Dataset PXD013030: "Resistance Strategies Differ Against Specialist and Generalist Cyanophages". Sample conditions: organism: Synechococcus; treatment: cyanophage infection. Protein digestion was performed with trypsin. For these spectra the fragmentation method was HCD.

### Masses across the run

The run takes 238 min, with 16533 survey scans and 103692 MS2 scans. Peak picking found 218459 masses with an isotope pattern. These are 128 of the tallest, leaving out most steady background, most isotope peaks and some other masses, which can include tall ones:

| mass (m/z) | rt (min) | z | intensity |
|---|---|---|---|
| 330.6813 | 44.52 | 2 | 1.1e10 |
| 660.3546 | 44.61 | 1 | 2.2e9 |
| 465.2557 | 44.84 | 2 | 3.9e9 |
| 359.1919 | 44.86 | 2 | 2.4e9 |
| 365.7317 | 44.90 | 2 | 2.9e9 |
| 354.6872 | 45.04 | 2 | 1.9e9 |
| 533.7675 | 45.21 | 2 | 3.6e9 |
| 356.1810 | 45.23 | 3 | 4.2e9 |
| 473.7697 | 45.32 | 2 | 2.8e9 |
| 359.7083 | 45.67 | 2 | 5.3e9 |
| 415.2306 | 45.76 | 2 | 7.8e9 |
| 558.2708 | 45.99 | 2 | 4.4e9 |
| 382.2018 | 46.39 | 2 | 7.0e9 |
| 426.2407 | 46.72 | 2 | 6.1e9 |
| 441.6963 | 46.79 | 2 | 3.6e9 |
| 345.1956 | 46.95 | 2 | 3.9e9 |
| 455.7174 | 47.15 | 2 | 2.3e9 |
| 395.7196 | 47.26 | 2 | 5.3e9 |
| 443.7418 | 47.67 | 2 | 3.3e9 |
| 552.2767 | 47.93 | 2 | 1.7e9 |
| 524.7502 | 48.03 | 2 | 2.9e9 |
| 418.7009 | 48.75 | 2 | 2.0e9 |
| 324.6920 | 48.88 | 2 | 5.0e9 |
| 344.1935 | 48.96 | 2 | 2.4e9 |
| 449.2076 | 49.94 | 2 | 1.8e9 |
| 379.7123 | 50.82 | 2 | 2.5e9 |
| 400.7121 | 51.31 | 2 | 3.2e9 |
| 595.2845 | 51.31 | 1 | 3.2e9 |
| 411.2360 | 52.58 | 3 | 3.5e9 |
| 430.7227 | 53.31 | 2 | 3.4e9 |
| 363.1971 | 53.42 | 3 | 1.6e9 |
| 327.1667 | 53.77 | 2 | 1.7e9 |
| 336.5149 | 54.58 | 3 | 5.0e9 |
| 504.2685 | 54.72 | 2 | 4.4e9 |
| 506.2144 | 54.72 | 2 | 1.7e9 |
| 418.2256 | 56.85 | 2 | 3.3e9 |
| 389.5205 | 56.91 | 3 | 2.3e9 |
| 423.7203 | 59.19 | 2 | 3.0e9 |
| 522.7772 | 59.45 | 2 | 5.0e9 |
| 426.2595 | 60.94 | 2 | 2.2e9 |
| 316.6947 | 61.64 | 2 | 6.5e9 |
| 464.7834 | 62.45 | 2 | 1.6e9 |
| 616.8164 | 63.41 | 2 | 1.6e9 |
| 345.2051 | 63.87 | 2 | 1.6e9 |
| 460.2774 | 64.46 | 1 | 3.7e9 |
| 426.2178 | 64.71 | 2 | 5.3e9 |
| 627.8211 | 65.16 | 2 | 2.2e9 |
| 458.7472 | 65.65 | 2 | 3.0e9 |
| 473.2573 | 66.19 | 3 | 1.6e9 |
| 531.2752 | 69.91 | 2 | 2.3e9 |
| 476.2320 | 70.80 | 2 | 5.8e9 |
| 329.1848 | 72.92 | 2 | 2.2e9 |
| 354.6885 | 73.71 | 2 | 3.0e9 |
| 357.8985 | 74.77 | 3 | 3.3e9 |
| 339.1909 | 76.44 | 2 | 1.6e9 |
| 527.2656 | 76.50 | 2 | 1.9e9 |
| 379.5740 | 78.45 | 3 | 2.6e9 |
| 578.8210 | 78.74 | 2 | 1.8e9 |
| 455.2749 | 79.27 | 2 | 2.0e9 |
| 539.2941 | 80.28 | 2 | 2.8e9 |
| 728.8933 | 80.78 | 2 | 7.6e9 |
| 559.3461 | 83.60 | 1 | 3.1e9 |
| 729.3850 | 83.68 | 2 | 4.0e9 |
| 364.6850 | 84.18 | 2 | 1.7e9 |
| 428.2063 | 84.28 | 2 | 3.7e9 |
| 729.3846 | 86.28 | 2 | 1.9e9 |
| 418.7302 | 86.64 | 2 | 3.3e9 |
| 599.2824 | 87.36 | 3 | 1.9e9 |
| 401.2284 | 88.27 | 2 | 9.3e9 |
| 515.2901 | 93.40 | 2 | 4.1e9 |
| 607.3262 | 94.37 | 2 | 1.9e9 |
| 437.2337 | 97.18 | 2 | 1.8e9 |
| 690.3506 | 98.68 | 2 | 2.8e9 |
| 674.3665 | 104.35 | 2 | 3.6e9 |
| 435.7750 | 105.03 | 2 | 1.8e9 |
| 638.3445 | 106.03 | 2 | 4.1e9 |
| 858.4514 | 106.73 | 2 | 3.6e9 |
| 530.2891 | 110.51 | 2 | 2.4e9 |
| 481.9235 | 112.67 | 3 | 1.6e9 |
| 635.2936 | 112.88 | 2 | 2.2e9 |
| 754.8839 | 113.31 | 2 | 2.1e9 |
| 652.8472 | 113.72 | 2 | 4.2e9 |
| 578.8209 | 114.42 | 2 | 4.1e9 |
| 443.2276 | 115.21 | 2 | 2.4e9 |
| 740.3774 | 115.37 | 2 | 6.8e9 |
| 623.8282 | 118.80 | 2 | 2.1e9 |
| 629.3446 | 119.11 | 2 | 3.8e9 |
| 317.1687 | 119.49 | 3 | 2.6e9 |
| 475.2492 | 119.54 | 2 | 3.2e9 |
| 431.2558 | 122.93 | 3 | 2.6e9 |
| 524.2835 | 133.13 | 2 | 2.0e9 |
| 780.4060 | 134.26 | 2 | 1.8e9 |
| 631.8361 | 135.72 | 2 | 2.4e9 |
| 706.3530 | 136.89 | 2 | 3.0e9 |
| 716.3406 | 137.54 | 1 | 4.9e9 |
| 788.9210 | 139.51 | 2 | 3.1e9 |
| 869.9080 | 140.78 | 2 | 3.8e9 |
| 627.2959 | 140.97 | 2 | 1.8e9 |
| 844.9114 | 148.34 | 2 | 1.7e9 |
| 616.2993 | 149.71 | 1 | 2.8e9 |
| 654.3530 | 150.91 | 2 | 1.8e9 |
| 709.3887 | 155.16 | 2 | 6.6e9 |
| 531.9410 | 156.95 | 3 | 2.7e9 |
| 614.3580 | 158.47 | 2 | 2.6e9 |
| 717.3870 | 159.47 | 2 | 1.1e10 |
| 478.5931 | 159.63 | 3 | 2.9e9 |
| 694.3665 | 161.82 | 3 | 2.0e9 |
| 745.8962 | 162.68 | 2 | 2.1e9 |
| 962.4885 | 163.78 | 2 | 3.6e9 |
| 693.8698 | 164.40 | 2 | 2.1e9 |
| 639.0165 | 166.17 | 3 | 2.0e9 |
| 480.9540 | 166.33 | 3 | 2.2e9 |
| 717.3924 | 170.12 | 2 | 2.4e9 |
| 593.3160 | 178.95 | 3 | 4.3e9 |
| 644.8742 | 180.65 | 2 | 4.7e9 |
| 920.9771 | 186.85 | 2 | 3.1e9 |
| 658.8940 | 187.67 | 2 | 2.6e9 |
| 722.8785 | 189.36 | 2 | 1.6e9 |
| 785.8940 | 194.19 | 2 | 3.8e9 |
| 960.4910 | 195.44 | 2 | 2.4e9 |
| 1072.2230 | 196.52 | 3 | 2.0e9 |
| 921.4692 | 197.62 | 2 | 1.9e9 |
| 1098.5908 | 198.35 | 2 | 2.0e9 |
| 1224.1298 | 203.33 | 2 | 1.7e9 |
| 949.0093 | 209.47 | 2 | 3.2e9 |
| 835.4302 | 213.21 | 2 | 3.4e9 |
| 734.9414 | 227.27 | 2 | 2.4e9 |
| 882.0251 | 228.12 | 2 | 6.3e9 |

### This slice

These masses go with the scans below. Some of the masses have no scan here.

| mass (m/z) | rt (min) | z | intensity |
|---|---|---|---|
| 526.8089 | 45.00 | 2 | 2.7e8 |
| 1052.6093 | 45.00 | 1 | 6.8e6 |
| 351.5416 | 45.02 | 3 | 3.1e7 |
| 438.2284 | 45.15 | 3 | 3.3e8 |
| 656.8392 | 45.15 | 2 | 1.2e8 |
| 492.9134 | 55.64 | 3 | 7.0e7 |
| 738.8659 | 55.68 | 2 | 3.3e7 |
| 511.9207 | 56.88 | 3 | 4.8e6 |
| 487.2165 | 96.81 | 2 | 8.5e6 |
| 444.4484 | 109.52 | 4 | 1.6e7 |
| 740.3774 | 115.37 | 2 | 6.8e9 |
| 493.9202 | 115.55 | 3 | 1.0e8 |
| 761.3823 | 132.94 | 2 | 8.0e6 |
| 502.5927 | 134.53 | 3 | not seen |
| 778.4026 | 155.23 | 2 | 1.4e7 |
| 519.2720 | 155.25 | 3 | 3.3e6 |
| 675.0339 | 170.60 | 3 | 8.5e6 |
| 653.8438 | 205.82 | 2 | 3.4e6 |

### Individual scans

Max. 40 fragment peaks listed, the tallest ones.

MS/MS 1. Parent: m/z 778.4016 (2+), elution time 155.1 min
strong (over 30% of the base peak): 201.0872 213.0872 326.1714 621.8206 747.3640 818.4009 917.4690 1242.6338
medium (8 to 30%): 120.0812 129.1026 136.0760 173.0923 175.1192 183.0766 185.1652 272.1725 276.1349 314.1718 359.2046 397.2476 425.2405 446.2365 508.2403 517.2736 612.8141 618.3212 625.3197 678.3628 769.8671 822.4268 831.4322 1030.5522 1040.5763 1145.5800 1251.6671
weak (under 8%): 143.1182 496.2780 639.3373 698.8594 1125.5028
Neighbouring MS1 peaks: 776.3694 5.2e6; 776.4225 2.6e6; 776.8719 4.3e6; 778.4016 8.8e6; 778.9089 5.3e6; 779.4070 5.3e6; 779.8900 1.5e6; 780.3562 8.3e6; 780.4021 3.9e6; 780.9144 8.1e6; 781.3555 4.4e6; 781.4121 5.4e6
Interpretation: EALPDLVAETASSPR (0.99)
Fragment annotation:
173.0923: a2
175.1192: y1
183.0766: b2-H2O
201.0872: b2
213.0872: int. PD
272.1725: y2
314.1718: b3
326.1714: int. LPD
359.2046: y3
425.2405: int. PDLV
446.2365: y4
496.2780: int. PDLVA
508.2403: b5-H2O
517.2736: y5
612.8141: y12-H2O^2
618.3212: y6
621.8206: y12^2
625.3197: int. PDLVAE
639.3373: b6
678.3628: y13^2
747.3640: y7
818.4009: y8
917.4690: y9
1030.5522: y10
1145.5800: y11
1242.6338: y12

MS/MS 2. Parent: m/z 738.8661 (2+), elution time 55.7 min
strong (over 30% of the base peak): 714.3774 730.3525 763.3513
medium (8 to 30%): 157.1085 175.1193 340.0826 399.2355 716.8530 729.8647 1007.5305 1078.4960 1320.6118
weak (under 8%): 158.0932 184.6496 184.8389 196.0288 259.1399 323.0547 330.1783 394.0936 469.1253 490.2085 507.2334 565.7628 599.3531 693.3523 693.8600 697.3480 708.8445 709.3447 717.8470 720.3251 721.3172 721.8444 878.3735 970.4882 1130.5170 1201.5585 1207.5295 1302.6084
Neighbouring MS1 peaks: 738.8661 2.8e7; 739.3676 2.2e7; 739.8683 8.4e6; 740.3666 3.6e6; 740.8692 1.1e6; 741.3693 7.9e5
Interpretation: RLETVDQQC[+57.0215]ATR (0.99)
Fragment annotation:
157.1085: y1-H2O
158.0932: y1-NH3
175.1193: y1
259.1399: y2-NH3
330.1783: y3-NH3
399.2355: b3
490.2085: y4-NH3
507.2334: y4
565.7628: b9^2
599.3531: b5
697.3480: b6-NH3
714.3774: b6
729.8647: p-H2O^2
730.3525: p-NH3^2
763.3513: y6
878.3735: y7
970.4882: b8
1078.4960: y9
1130.5170: b9
1201.5585: b10
1207.5295: y10
1302.6084: b11
1320.6118: y11

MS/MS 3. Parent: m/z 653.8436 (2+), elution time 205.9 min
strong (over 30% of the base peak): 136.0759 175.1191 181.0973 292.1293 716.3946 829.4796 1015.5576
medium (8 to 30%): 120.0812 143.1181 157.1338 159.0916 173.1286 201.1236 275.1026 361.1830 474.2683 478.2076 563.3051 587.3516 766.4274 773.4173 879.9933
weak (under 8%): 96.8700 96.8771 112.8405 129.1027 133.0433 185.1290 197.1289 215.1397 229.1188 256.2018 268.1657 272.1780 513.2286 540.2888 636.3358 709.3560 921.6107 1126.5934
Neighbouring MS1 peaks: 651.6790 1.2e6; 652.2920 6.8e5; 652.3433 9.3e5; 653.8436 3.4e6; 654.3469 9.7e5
Interpretation: YQWLEILADR (0.99)
Fragment annotation:
136.0759: immonium Y
157.1338: int. LA-CO
159.0916: immonium W
175.1191: y1
185.1290: int. LA
275.1026: b2-NH3
292.1293: b2
361.1830: y3
474.2683: y4
478.2076: b3
563.3051: y9-H2O^2
587.3516: y5
716.3946: y6
829.4796: y7
1015.5576: y8
1126.5934: y9-NH3

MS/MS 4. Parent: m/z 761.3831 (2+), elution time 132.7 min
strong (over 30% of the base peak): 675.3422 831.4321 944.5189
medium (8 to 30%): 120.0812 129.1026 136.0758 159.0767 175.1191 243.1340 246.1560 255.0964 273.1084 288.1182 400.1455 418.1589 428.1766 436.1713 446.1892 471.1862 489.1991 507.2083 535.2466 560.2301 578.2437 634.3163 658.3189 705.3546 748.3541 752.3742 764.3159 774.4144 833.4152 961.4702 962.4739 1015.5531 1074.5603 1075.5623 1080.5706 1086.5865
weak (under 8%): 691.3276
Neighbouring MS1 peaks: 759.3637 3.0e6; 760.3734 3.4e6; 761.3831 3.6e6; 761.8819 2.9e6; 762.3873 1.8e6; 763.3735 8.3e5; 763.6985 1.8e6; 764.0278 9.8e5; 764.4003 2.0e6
Interpretation: [+42.0106]-ETYAALGVPTGSASR (0.80) or something unlisted (0.20)
Fragment annotation:
136.0758: immonium Y
159.0767: int. TG
175.1191: y1
255.0964: b2-H2O
273.1084: b2
418.1589: b3-H2O
436.1713: b3
489.1991: b4-H2O
507.2083: b4
560.2301: b5-H2O
578.2437: b5
658.3189: y7-NH3
675.3422: y7
691.3276: b6
748.3541: b7
752.3742: p-H2O^2
774.4144: y8
831.4321: y9
944.5189: y10
1015.5531: y11
1086.5865: y12

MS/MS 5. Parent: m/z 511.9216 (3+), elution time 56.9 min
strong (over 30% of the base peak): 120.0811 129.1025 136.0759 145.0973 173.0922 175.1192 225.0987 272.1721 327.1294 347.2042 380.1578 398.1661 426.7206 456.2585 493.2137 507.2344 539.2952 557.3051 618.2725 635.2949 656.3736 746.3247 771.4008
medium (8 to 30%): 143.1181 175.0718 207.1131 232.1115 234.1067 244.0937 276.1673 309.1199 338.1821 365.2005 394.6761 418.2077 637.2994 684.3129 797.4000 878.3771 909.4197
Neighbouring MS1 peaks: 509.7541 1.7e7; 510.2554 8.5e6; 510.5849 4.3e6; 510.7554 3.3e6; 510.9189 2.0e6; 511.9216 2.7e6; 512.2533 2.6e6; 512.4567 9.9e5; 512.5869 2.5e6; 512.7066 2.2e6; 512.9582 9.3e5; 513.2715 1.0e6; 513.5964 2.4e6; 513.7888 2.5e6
Relative to scan 2, this peptide measures about 57.03 Da heavier. Shared peaks include scan 2's y1, y4 and y7. Moved by the same mass: that scan's b3 to 456.2585, b5 to 656.3736, b6 to 771.4008.
Interpretation: [+57.0215]-RLETVDQQC[+57.0215]ATR (0.65) or something unlisted (0.35)
Fragment annotation:
145.0973: int. AT-CO
173.0922: int. AT
175.1192: y1
244.0937: int. DQ
276.1673: y2
347.2042: y3
456.2585: b3
507.2344: y4
539.2952: b4-H2O
557.3051: b4
618.2725: y5-NH3
635.2949: y5
656.3736: b5
746.3247: y6-NH3
771.4008: b6
878.3771: y7

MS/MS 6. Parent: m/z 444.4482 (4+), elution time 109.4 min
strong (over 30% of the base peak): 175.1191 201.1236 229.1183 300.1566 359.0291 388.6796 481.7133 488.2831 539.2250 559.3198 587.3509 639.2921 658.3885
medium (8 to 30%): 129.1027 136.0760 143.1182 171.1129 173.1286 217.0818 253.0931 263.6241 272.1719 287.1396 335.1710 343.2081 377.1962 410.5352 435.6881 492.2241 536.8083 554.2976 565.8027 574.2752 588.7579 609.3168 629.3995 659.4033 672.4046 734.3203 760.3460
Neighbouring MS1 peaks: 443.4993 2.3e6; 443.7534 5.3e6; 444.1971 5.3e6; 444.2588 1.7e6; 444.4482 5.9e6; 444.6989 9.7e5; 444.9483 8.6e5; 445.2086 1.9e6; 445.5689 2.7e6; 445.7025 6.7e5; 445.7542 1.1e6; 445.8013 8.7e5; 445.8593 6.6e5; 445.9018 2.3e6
Interpretation: FDHTPVDGEHFDMAR at M+1 (0.99)
Fragment annotation:
175.1191: y1
377.1962: y3
388.6796: y6^2
481.7133: y8^2
492.2241: y4
539.2250: y9^2
588.7579: y10^2
639.2921: y5

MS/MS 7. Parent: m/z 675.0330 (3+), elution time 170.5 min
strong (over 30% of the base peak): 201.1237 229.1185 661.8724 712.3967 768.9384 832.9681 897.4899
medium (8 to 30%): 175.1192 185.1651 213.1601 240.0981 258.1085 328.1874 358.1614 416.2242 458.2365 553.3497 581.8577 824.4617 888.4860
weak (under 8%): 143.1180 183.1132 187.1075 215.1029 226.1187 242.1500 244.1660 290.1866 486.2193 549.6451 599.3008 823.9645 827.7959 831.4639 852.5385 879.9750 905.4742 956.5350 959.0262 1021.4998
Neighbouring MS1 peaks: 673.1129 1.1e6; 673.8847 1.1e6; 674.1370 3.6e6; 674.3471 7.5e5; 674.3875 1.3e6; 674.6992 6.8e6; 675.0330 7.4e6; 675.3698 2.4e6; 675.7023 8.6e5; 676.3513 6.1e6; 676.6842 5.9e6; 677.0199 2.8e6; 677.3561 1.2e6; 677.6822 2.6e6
Interpretation: DLEQLTC[+57.0215]GPRPLLIGPSR at M+1 (0.99)
Fragment annotation:
175.1192: y1
201.1237: a2
229.1185: b2
240.0981: int. EQ-H2O
242.1500: int. QL
258.1085: int. EQ
358.1614: b3
416.2242: y4
486.2193: b4
553.3497: y10^2
581.8577: y11^2
599.3008: b5
661.8724: y12^2
712.3967: y13^2
768.9384: y14^2
823.9645: y15-H2O^2
824.4617: y15-NH3^2
832.9681: y15^2
852.5385: y8
888.4860: y16-H2O^2
897.4899: y16^2

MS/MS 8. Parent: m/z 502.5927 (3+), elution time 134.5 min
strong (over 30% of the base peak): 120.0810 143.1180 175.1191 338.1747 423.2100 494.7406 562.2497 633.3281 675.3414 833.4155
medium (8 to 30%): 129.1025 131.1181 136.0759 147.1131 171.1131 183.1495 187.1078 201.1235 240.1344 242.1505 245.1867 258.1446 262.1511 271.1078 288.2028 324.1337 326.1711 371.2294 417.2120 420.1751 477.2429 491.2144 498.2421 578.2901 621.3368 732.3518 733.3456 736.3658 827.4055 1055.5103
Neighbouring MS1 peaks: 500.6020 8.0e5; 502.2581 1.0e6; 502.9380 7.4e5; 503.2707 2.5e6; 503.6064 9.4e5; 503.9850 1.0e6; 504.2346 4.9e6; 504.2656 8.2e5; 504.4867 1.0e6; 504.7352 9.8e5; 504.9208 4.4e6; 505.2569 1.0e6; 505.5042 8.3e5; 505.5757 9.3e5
Interpretation: [+26.0157]-ETYAALGVPTGSASR (0.85) or something unlisted (0.15)
Fragment annotation:
136.0759: immonium Y
175.1191: y1
242.1505: int. ALG
262.1511: y2
338.1747: y7^2
420.1751: b3
477.2429: y5
491.2144: b4
562.2497: b5
578.2901: y6
675.3414: b6
732.3518: b7

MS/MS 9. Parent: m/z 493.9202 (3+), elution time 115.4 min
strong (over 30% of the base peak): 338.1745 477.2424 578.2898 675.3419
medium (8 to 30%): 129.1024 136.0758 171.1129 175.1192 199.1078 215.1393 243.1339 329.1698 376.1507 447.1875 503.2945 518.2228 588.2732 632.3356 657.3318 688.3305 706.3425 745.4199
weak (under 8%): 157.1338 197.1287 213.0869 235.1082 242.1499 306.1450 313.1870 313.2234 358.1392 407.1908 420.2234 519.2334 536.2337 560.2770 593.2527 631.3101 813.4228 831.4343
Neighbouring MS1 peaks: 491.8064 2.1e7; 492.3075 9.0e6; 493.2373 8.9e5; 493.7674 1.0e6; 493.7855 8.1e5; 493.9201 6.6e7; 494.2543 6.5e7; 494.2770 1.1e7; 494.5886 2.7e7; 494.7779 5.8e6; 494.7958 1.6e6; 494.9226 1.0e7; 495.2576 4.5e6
Compared with scan 8, the neutral mass is about 26.02 Da lighter. Shared peaks include scan 8's y1, y5, y6 and y7^2. Moved by the same mass: that scan's b5 to 536.2337, b7 to 706.3425.
Interpretation: ETYAALGVPTGSASR (0.99)
Fragment annotation:
136.0758: immonium Y
171.1129: int. LG
175.1192: y1
197.1287: int. VP
199.1078: int. PT
213.0869: b2-H2O
235.1082: int. YA
242.1499: int. ALG
306.1450: int. YAA
313.1870: int. AALG
329.1698: y7-H2O^2
338.1745: y7^2
376.1507: b3-H2O
407.1908: int. TYAA
420.2234: y4
447.1875: b4-H2O
477.2424: y5
518.2228: b5-H2O
536.2337: b5
560.2770: y6-H2O
578.2898: y6
631.3101: b6-H2O
657.3318: y7-H2O
675.3419: y7
688.3305: b7-H2O
706.3425: b7
813.4228: y9-H2O
831.4343: y9

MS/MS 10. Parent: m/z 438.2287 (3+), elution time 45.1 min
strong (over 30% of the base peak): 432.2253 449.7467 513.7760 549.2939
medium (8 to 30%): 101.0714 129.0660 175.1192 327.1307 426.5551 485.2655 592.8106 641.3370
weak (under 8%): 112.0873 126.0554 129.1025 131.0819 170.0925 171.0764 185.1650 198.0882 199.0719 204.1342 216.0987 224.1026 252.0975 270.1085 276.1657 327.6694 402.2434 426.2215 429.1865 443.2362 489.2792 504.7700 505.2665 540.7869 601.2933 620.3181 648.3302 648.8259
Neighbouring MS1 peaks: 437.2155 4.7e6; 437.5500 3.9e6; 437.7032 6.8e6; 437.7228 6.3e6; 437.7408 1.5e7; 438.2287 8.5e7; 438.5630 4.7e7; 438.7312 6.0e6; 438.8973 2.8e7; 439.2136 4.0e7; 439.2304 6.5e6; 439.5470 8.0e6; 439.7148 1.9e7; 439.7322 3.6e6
Interpretation: QSAGATRPTGPNR (0.99)
Fragment annotation:
101.0714: a1
112.0873: immonium R-NH3
129.0660: int. AG
175.1192: y1
198.0882: b2-H2O
199.0719: b2-NH3
216.0987: b2
270.1085: b3-NH3
327.1307: b4-NH3
327.6694: b7-H2O^2
432.2253: p-H2O^3
443.2362: y4
449.7467: y8^2
485.2655: y9^2
504.7700: y10-H2O^2
505.2665: y10-NH3^2
513.7760: y10^2
540.7869: y11-NH3^2
549.2939: y11^2
592.8106: y12^2
641.3370: y6

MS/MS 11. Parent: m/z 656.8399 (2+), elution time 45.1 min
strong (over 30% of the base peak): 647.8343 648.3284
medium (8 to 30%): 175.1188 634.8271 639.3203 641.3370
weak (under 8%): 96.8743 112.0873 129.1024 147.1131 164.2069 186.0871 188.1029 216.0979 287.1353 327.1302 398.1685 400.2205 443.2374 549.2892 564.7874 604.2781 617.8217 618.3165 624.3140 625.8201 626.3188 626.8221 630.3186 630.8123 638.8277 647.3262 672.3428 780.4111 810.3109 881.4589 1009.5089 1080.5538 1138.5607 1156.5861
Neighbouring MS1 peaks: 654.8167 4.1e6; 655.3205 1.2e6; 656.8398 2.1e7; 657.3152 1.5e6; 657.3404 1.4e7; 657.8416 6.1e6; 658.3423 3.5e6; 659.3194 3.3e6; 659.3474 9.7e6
Same neutral mass as scan 10, at another charge and at about the same time. The peaks in common include scan 10's b2, y1, y4, y6 and y11^2.
Interpretation: QSAGATRPTGPNR (0.90)
Fragment annotation:
112.0873: immonium R-NH3
175.1188: y1
188.1029: a2
216.0979: b2
287.1353: b3
327.1302: b4-NH3
398.1685: b5-NH3
443.2374: y4
549.2892: y11^2
624.3140: y6-NH3
641.3370: y6
647.8343: p-H2O^2
648.3284: p-NH3^2
672.3428: b7
780.4111: y7-NH3
881.4589: y8-NH3
1009.5089: y10-NH3
1080.5538: y11-NH3
1138.5607: b12

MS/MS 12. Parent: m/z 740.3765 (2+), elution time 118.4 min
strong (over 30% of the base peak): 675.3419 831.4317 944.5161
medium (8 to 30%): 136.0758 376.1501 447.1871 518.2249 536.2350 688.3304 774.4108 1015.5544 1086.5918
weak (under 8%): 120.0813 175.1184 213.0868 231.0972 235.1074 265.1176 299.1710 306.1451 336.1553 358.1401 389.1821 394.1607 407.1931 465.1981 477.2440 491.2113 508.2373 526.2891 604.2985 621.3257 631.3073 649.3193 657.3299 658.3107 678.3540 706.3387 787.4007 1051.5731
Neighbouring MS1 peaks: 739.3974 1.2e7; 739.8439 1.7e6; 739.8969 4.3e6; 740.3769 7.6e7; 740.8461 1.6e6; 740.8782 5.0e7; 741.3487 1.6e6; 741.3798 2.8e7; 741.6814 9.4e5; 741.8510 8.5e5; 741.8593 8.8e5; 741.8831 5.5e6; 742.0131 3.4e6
Same neutral mass as scan 9, at another charge, but 3 min later. Recurring here: scan 9's b5, b7, y1, y5, y7 and y9.
Interpretation: ETYAALGVPTGSASR (0.99)
Fragment annotation:
136.0758: immonium Y
175.1184: y1
213.0868: b2-H2O
231.0972: b2
235.1074: int. YA
265.1176: int. TY
306.1451: int. YAA
336.1553: int. TYA
376.1501: b3-H2O
394.1607: b3
407.1931: int. TYAA
447.1871: b4-H2O
465.1981: b4
477.2440: y5
508.2373: a5
518.2249: b5-H2O
536.2350: b5
621.3257: a6
631.3073: b6-H2O
649.3193: b6
657.3299: y7-H2O
658.3107: y7-NH3
675.3419: y7
688.3304: b7-H2O
706.3387: b7
774.4108: y8
787.4007: b8-H2O
831.4317: y9
944.5161: y10
1015.5544: y11
1086.5918: y12

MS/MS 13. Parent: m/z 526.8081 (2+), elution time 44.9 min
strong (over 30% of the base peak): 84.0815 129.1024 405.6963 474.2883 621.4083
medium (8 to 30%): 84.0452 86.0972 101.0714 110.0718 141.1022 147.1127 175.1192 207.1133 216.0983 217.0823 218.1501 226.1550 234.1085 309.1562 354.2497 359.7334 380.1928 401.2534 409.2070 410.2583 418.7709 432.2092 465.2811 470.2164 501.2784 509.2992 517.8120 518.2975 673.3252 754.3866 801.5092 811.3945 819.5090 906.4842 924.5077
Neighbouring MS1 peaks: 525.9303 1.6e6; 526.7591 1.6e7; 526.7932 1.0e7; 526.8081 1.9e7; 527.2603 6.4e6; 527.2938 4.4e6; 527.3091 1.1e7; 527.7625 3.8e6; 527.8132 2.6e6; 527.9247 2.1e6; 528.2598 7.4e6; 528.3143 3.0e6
Interpretation: KPKPVAPTQS (0.99)
Fragment annotation:
84.0452: immonium Q-NH3
84.0815: immonium K-NH3
101.0714: immonium Q
216.0983: y2-H2O
217.0823: y2-NH3
226.1550: b2
234.1085: y2
354.2497: b3
359.7334: b7^2
401.2534: b8-H2O^2
410.2583: b8^2
432.2092: y4
465.2811: b9-H2O^2
474.2883: b9^2
518.2975: p-NH3^2
621.4083: b6
819.5090: b8
924.5077: y9

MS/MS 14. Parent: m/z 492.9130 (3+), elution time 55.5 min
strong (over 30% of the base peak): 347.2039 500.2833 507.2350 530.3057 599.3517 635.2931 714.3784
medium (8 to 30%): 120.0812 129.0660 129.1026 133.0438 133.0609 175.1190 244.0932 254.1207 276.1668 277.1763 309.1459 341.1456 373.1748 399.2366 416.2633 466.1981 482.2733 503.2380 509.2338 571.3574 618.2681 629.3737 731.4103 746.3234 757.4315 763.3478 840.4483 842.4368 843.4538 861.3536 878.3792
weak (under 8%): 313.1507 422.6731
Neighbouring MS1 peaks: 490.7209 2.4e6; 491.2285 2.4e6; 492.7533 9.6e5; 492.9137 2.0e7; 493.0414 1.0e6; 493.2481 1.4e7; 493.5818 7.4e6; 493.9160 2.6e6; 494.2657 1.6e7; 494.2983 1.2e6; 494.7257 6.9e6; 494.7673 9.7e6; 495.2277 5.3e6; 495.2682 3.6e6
Same neutral mass as scan 2, in a different charge state and at about the same time. Shared peaks include scan 2's b3, b5, b6, y1, y4, y6 and y7.
Interpretation: RLETVDQQC[+57.0215]ATR (0.99)
Fragment annotation:
133.0438: immonium C(cam)
175.1190: y1
244.0932: int. DQ
254.1207: y4^2
276.1668: y2
309.1459: y5-H2O^2
347.2039: y3
373.1748: y6-H2O^2
399.2366: b3
482.2733: b4-H2O
500.2833: b4
507.2350: y4
571.3574: a5
599.3517: b5
618.2681: y5-NH3
635.2931: y5
714.3784: b6
746.3234: y6-NH3
763.3478: y6
842.4368: b7
861.3536: y7-NH3
878.3792: y7

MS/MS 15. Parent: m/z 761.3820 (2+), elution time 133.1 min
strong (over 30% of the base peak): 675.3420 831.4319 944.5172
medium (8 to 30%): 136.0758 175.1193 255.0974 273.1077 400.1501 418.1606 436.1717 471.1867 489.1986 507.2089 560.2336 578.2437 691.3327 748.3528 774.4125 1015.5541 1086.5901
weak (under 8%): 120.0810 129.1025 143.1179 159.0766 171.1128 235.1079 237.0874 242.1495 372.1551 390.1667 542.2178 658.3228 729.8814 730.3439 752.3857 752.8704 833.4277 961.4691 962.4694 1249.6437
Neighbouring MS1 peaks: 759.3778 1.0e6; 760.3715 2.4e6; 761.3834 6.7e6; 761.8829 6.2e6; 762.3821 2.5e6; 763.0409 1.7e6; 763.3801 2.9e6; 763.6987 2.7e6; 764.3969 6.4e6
Compared with scan 9, the neutral mass is about 42.01 Da heavier. Shared peaks include scan 9's y1, y7 and y9. Moved by the same mass: that scan's b5 to 578.2437, b7 to 748.3528.
Interpretation: [+42.0106]-ETYAALGVPTGSASR (0.75) or something unlisted (0.25)
Fragment annotation:
136.0758: immonium Y
143.1179: int. LG-CO
159.0766: int. TG
171.1128: int. LG
175.1193: y1
235.1079: int. YA
242.1495: int. ALG
255.0974: b2-H2O
273.1077: b2
418.1606: b3-H2O
436.1717: b3
489.1986: b4-H2O
507.2089: b4
560.2336: b5-H2O
578.2437: b5
675.3420: y7
691.3327: b6
730.3439: b7-H2O
748.3528: b7
752.8704: p-NH3^2
774.4125: y8
831.4319: y9
944.5172: y10
1015.5541: y11
1086.5901: y12
1249.6437: y13

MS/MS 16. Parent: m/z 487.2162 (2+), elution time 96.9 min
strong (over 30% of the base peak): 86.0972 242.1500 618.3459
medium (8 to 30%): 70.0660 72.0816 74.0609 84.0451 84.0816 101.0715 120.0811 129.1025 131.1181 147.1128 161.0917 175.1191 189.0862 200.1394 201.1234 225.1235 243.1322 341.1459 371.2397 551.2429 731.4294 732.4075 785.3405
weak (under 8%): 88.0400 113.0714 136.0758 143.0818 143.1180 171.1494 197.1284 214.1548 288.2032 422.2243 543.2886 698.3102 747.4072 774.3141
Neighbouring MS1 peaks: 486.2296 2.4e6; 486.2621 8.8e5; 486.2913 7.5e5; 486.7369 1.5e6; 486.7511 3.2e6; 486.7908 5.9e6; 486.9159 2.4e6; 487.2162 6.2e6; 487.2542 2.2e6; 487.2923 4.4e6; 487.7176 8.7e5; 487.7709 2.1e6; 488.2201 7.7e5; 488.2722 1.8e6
Interpretation: TSSFNMMR (0.80) or something unlisted (0.20)
Fragment annotation:
74.0609: a1
120.0811: immonium F
161.0917: a2
175.1191: y1
189.0862: b2
341.1459: y5-NH3^2
551.2429: y4
698.3102: y5
785.3405: y6

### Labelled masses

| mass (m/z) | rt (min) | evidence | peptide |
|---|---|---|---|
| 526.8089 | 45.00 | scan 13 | KPKPVAPTQS |
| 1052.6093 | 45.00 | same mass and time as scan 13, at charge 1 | KPKPVAPTQS |
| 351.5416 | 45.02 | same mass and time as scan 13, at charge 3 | KPKPVAPTQS |
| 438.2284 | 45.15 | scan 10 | QSAGATRPTGPNR |
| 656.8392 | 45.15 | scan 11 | QSAGATRPTGPNR |
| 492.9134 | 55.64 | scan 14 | RLETVDQQC[+57.0215]ATR |
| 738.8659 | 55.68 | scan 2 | RLETVDQQC[+57.0215]ATR |
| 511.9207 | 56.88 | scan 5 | [+57.0215]-RLETVDQQC[+57.0215]ATR (uncertain) |
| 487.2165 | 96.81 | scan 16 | TSSFNMMR (uncertain) |
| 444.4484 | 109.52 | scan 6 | FDHTPVDGEHFDMAR at M+1 |
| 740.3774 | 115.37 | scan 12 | ETYAALGVPTGSASR |
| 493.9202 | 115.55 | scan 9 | ETYAALGVPTGSASR |
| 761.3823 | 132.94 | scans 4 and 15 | [+42.0106]-ETYAALGVPTGSASR (uncertain) |
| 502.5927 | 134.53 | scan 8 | [+26.0157]-ETYAALGVPTGSASR |
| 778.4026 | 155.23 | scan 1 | EALPDLVAETASSPR |
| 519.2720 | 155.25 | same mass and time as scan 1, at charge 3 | EALPDLVAETASSPR |
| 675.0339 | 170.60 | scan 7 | DLEQLTC[+57.0215]GPRPLLIGPSR at M+1 |
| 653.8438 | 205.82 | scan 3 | YQWLEILADR |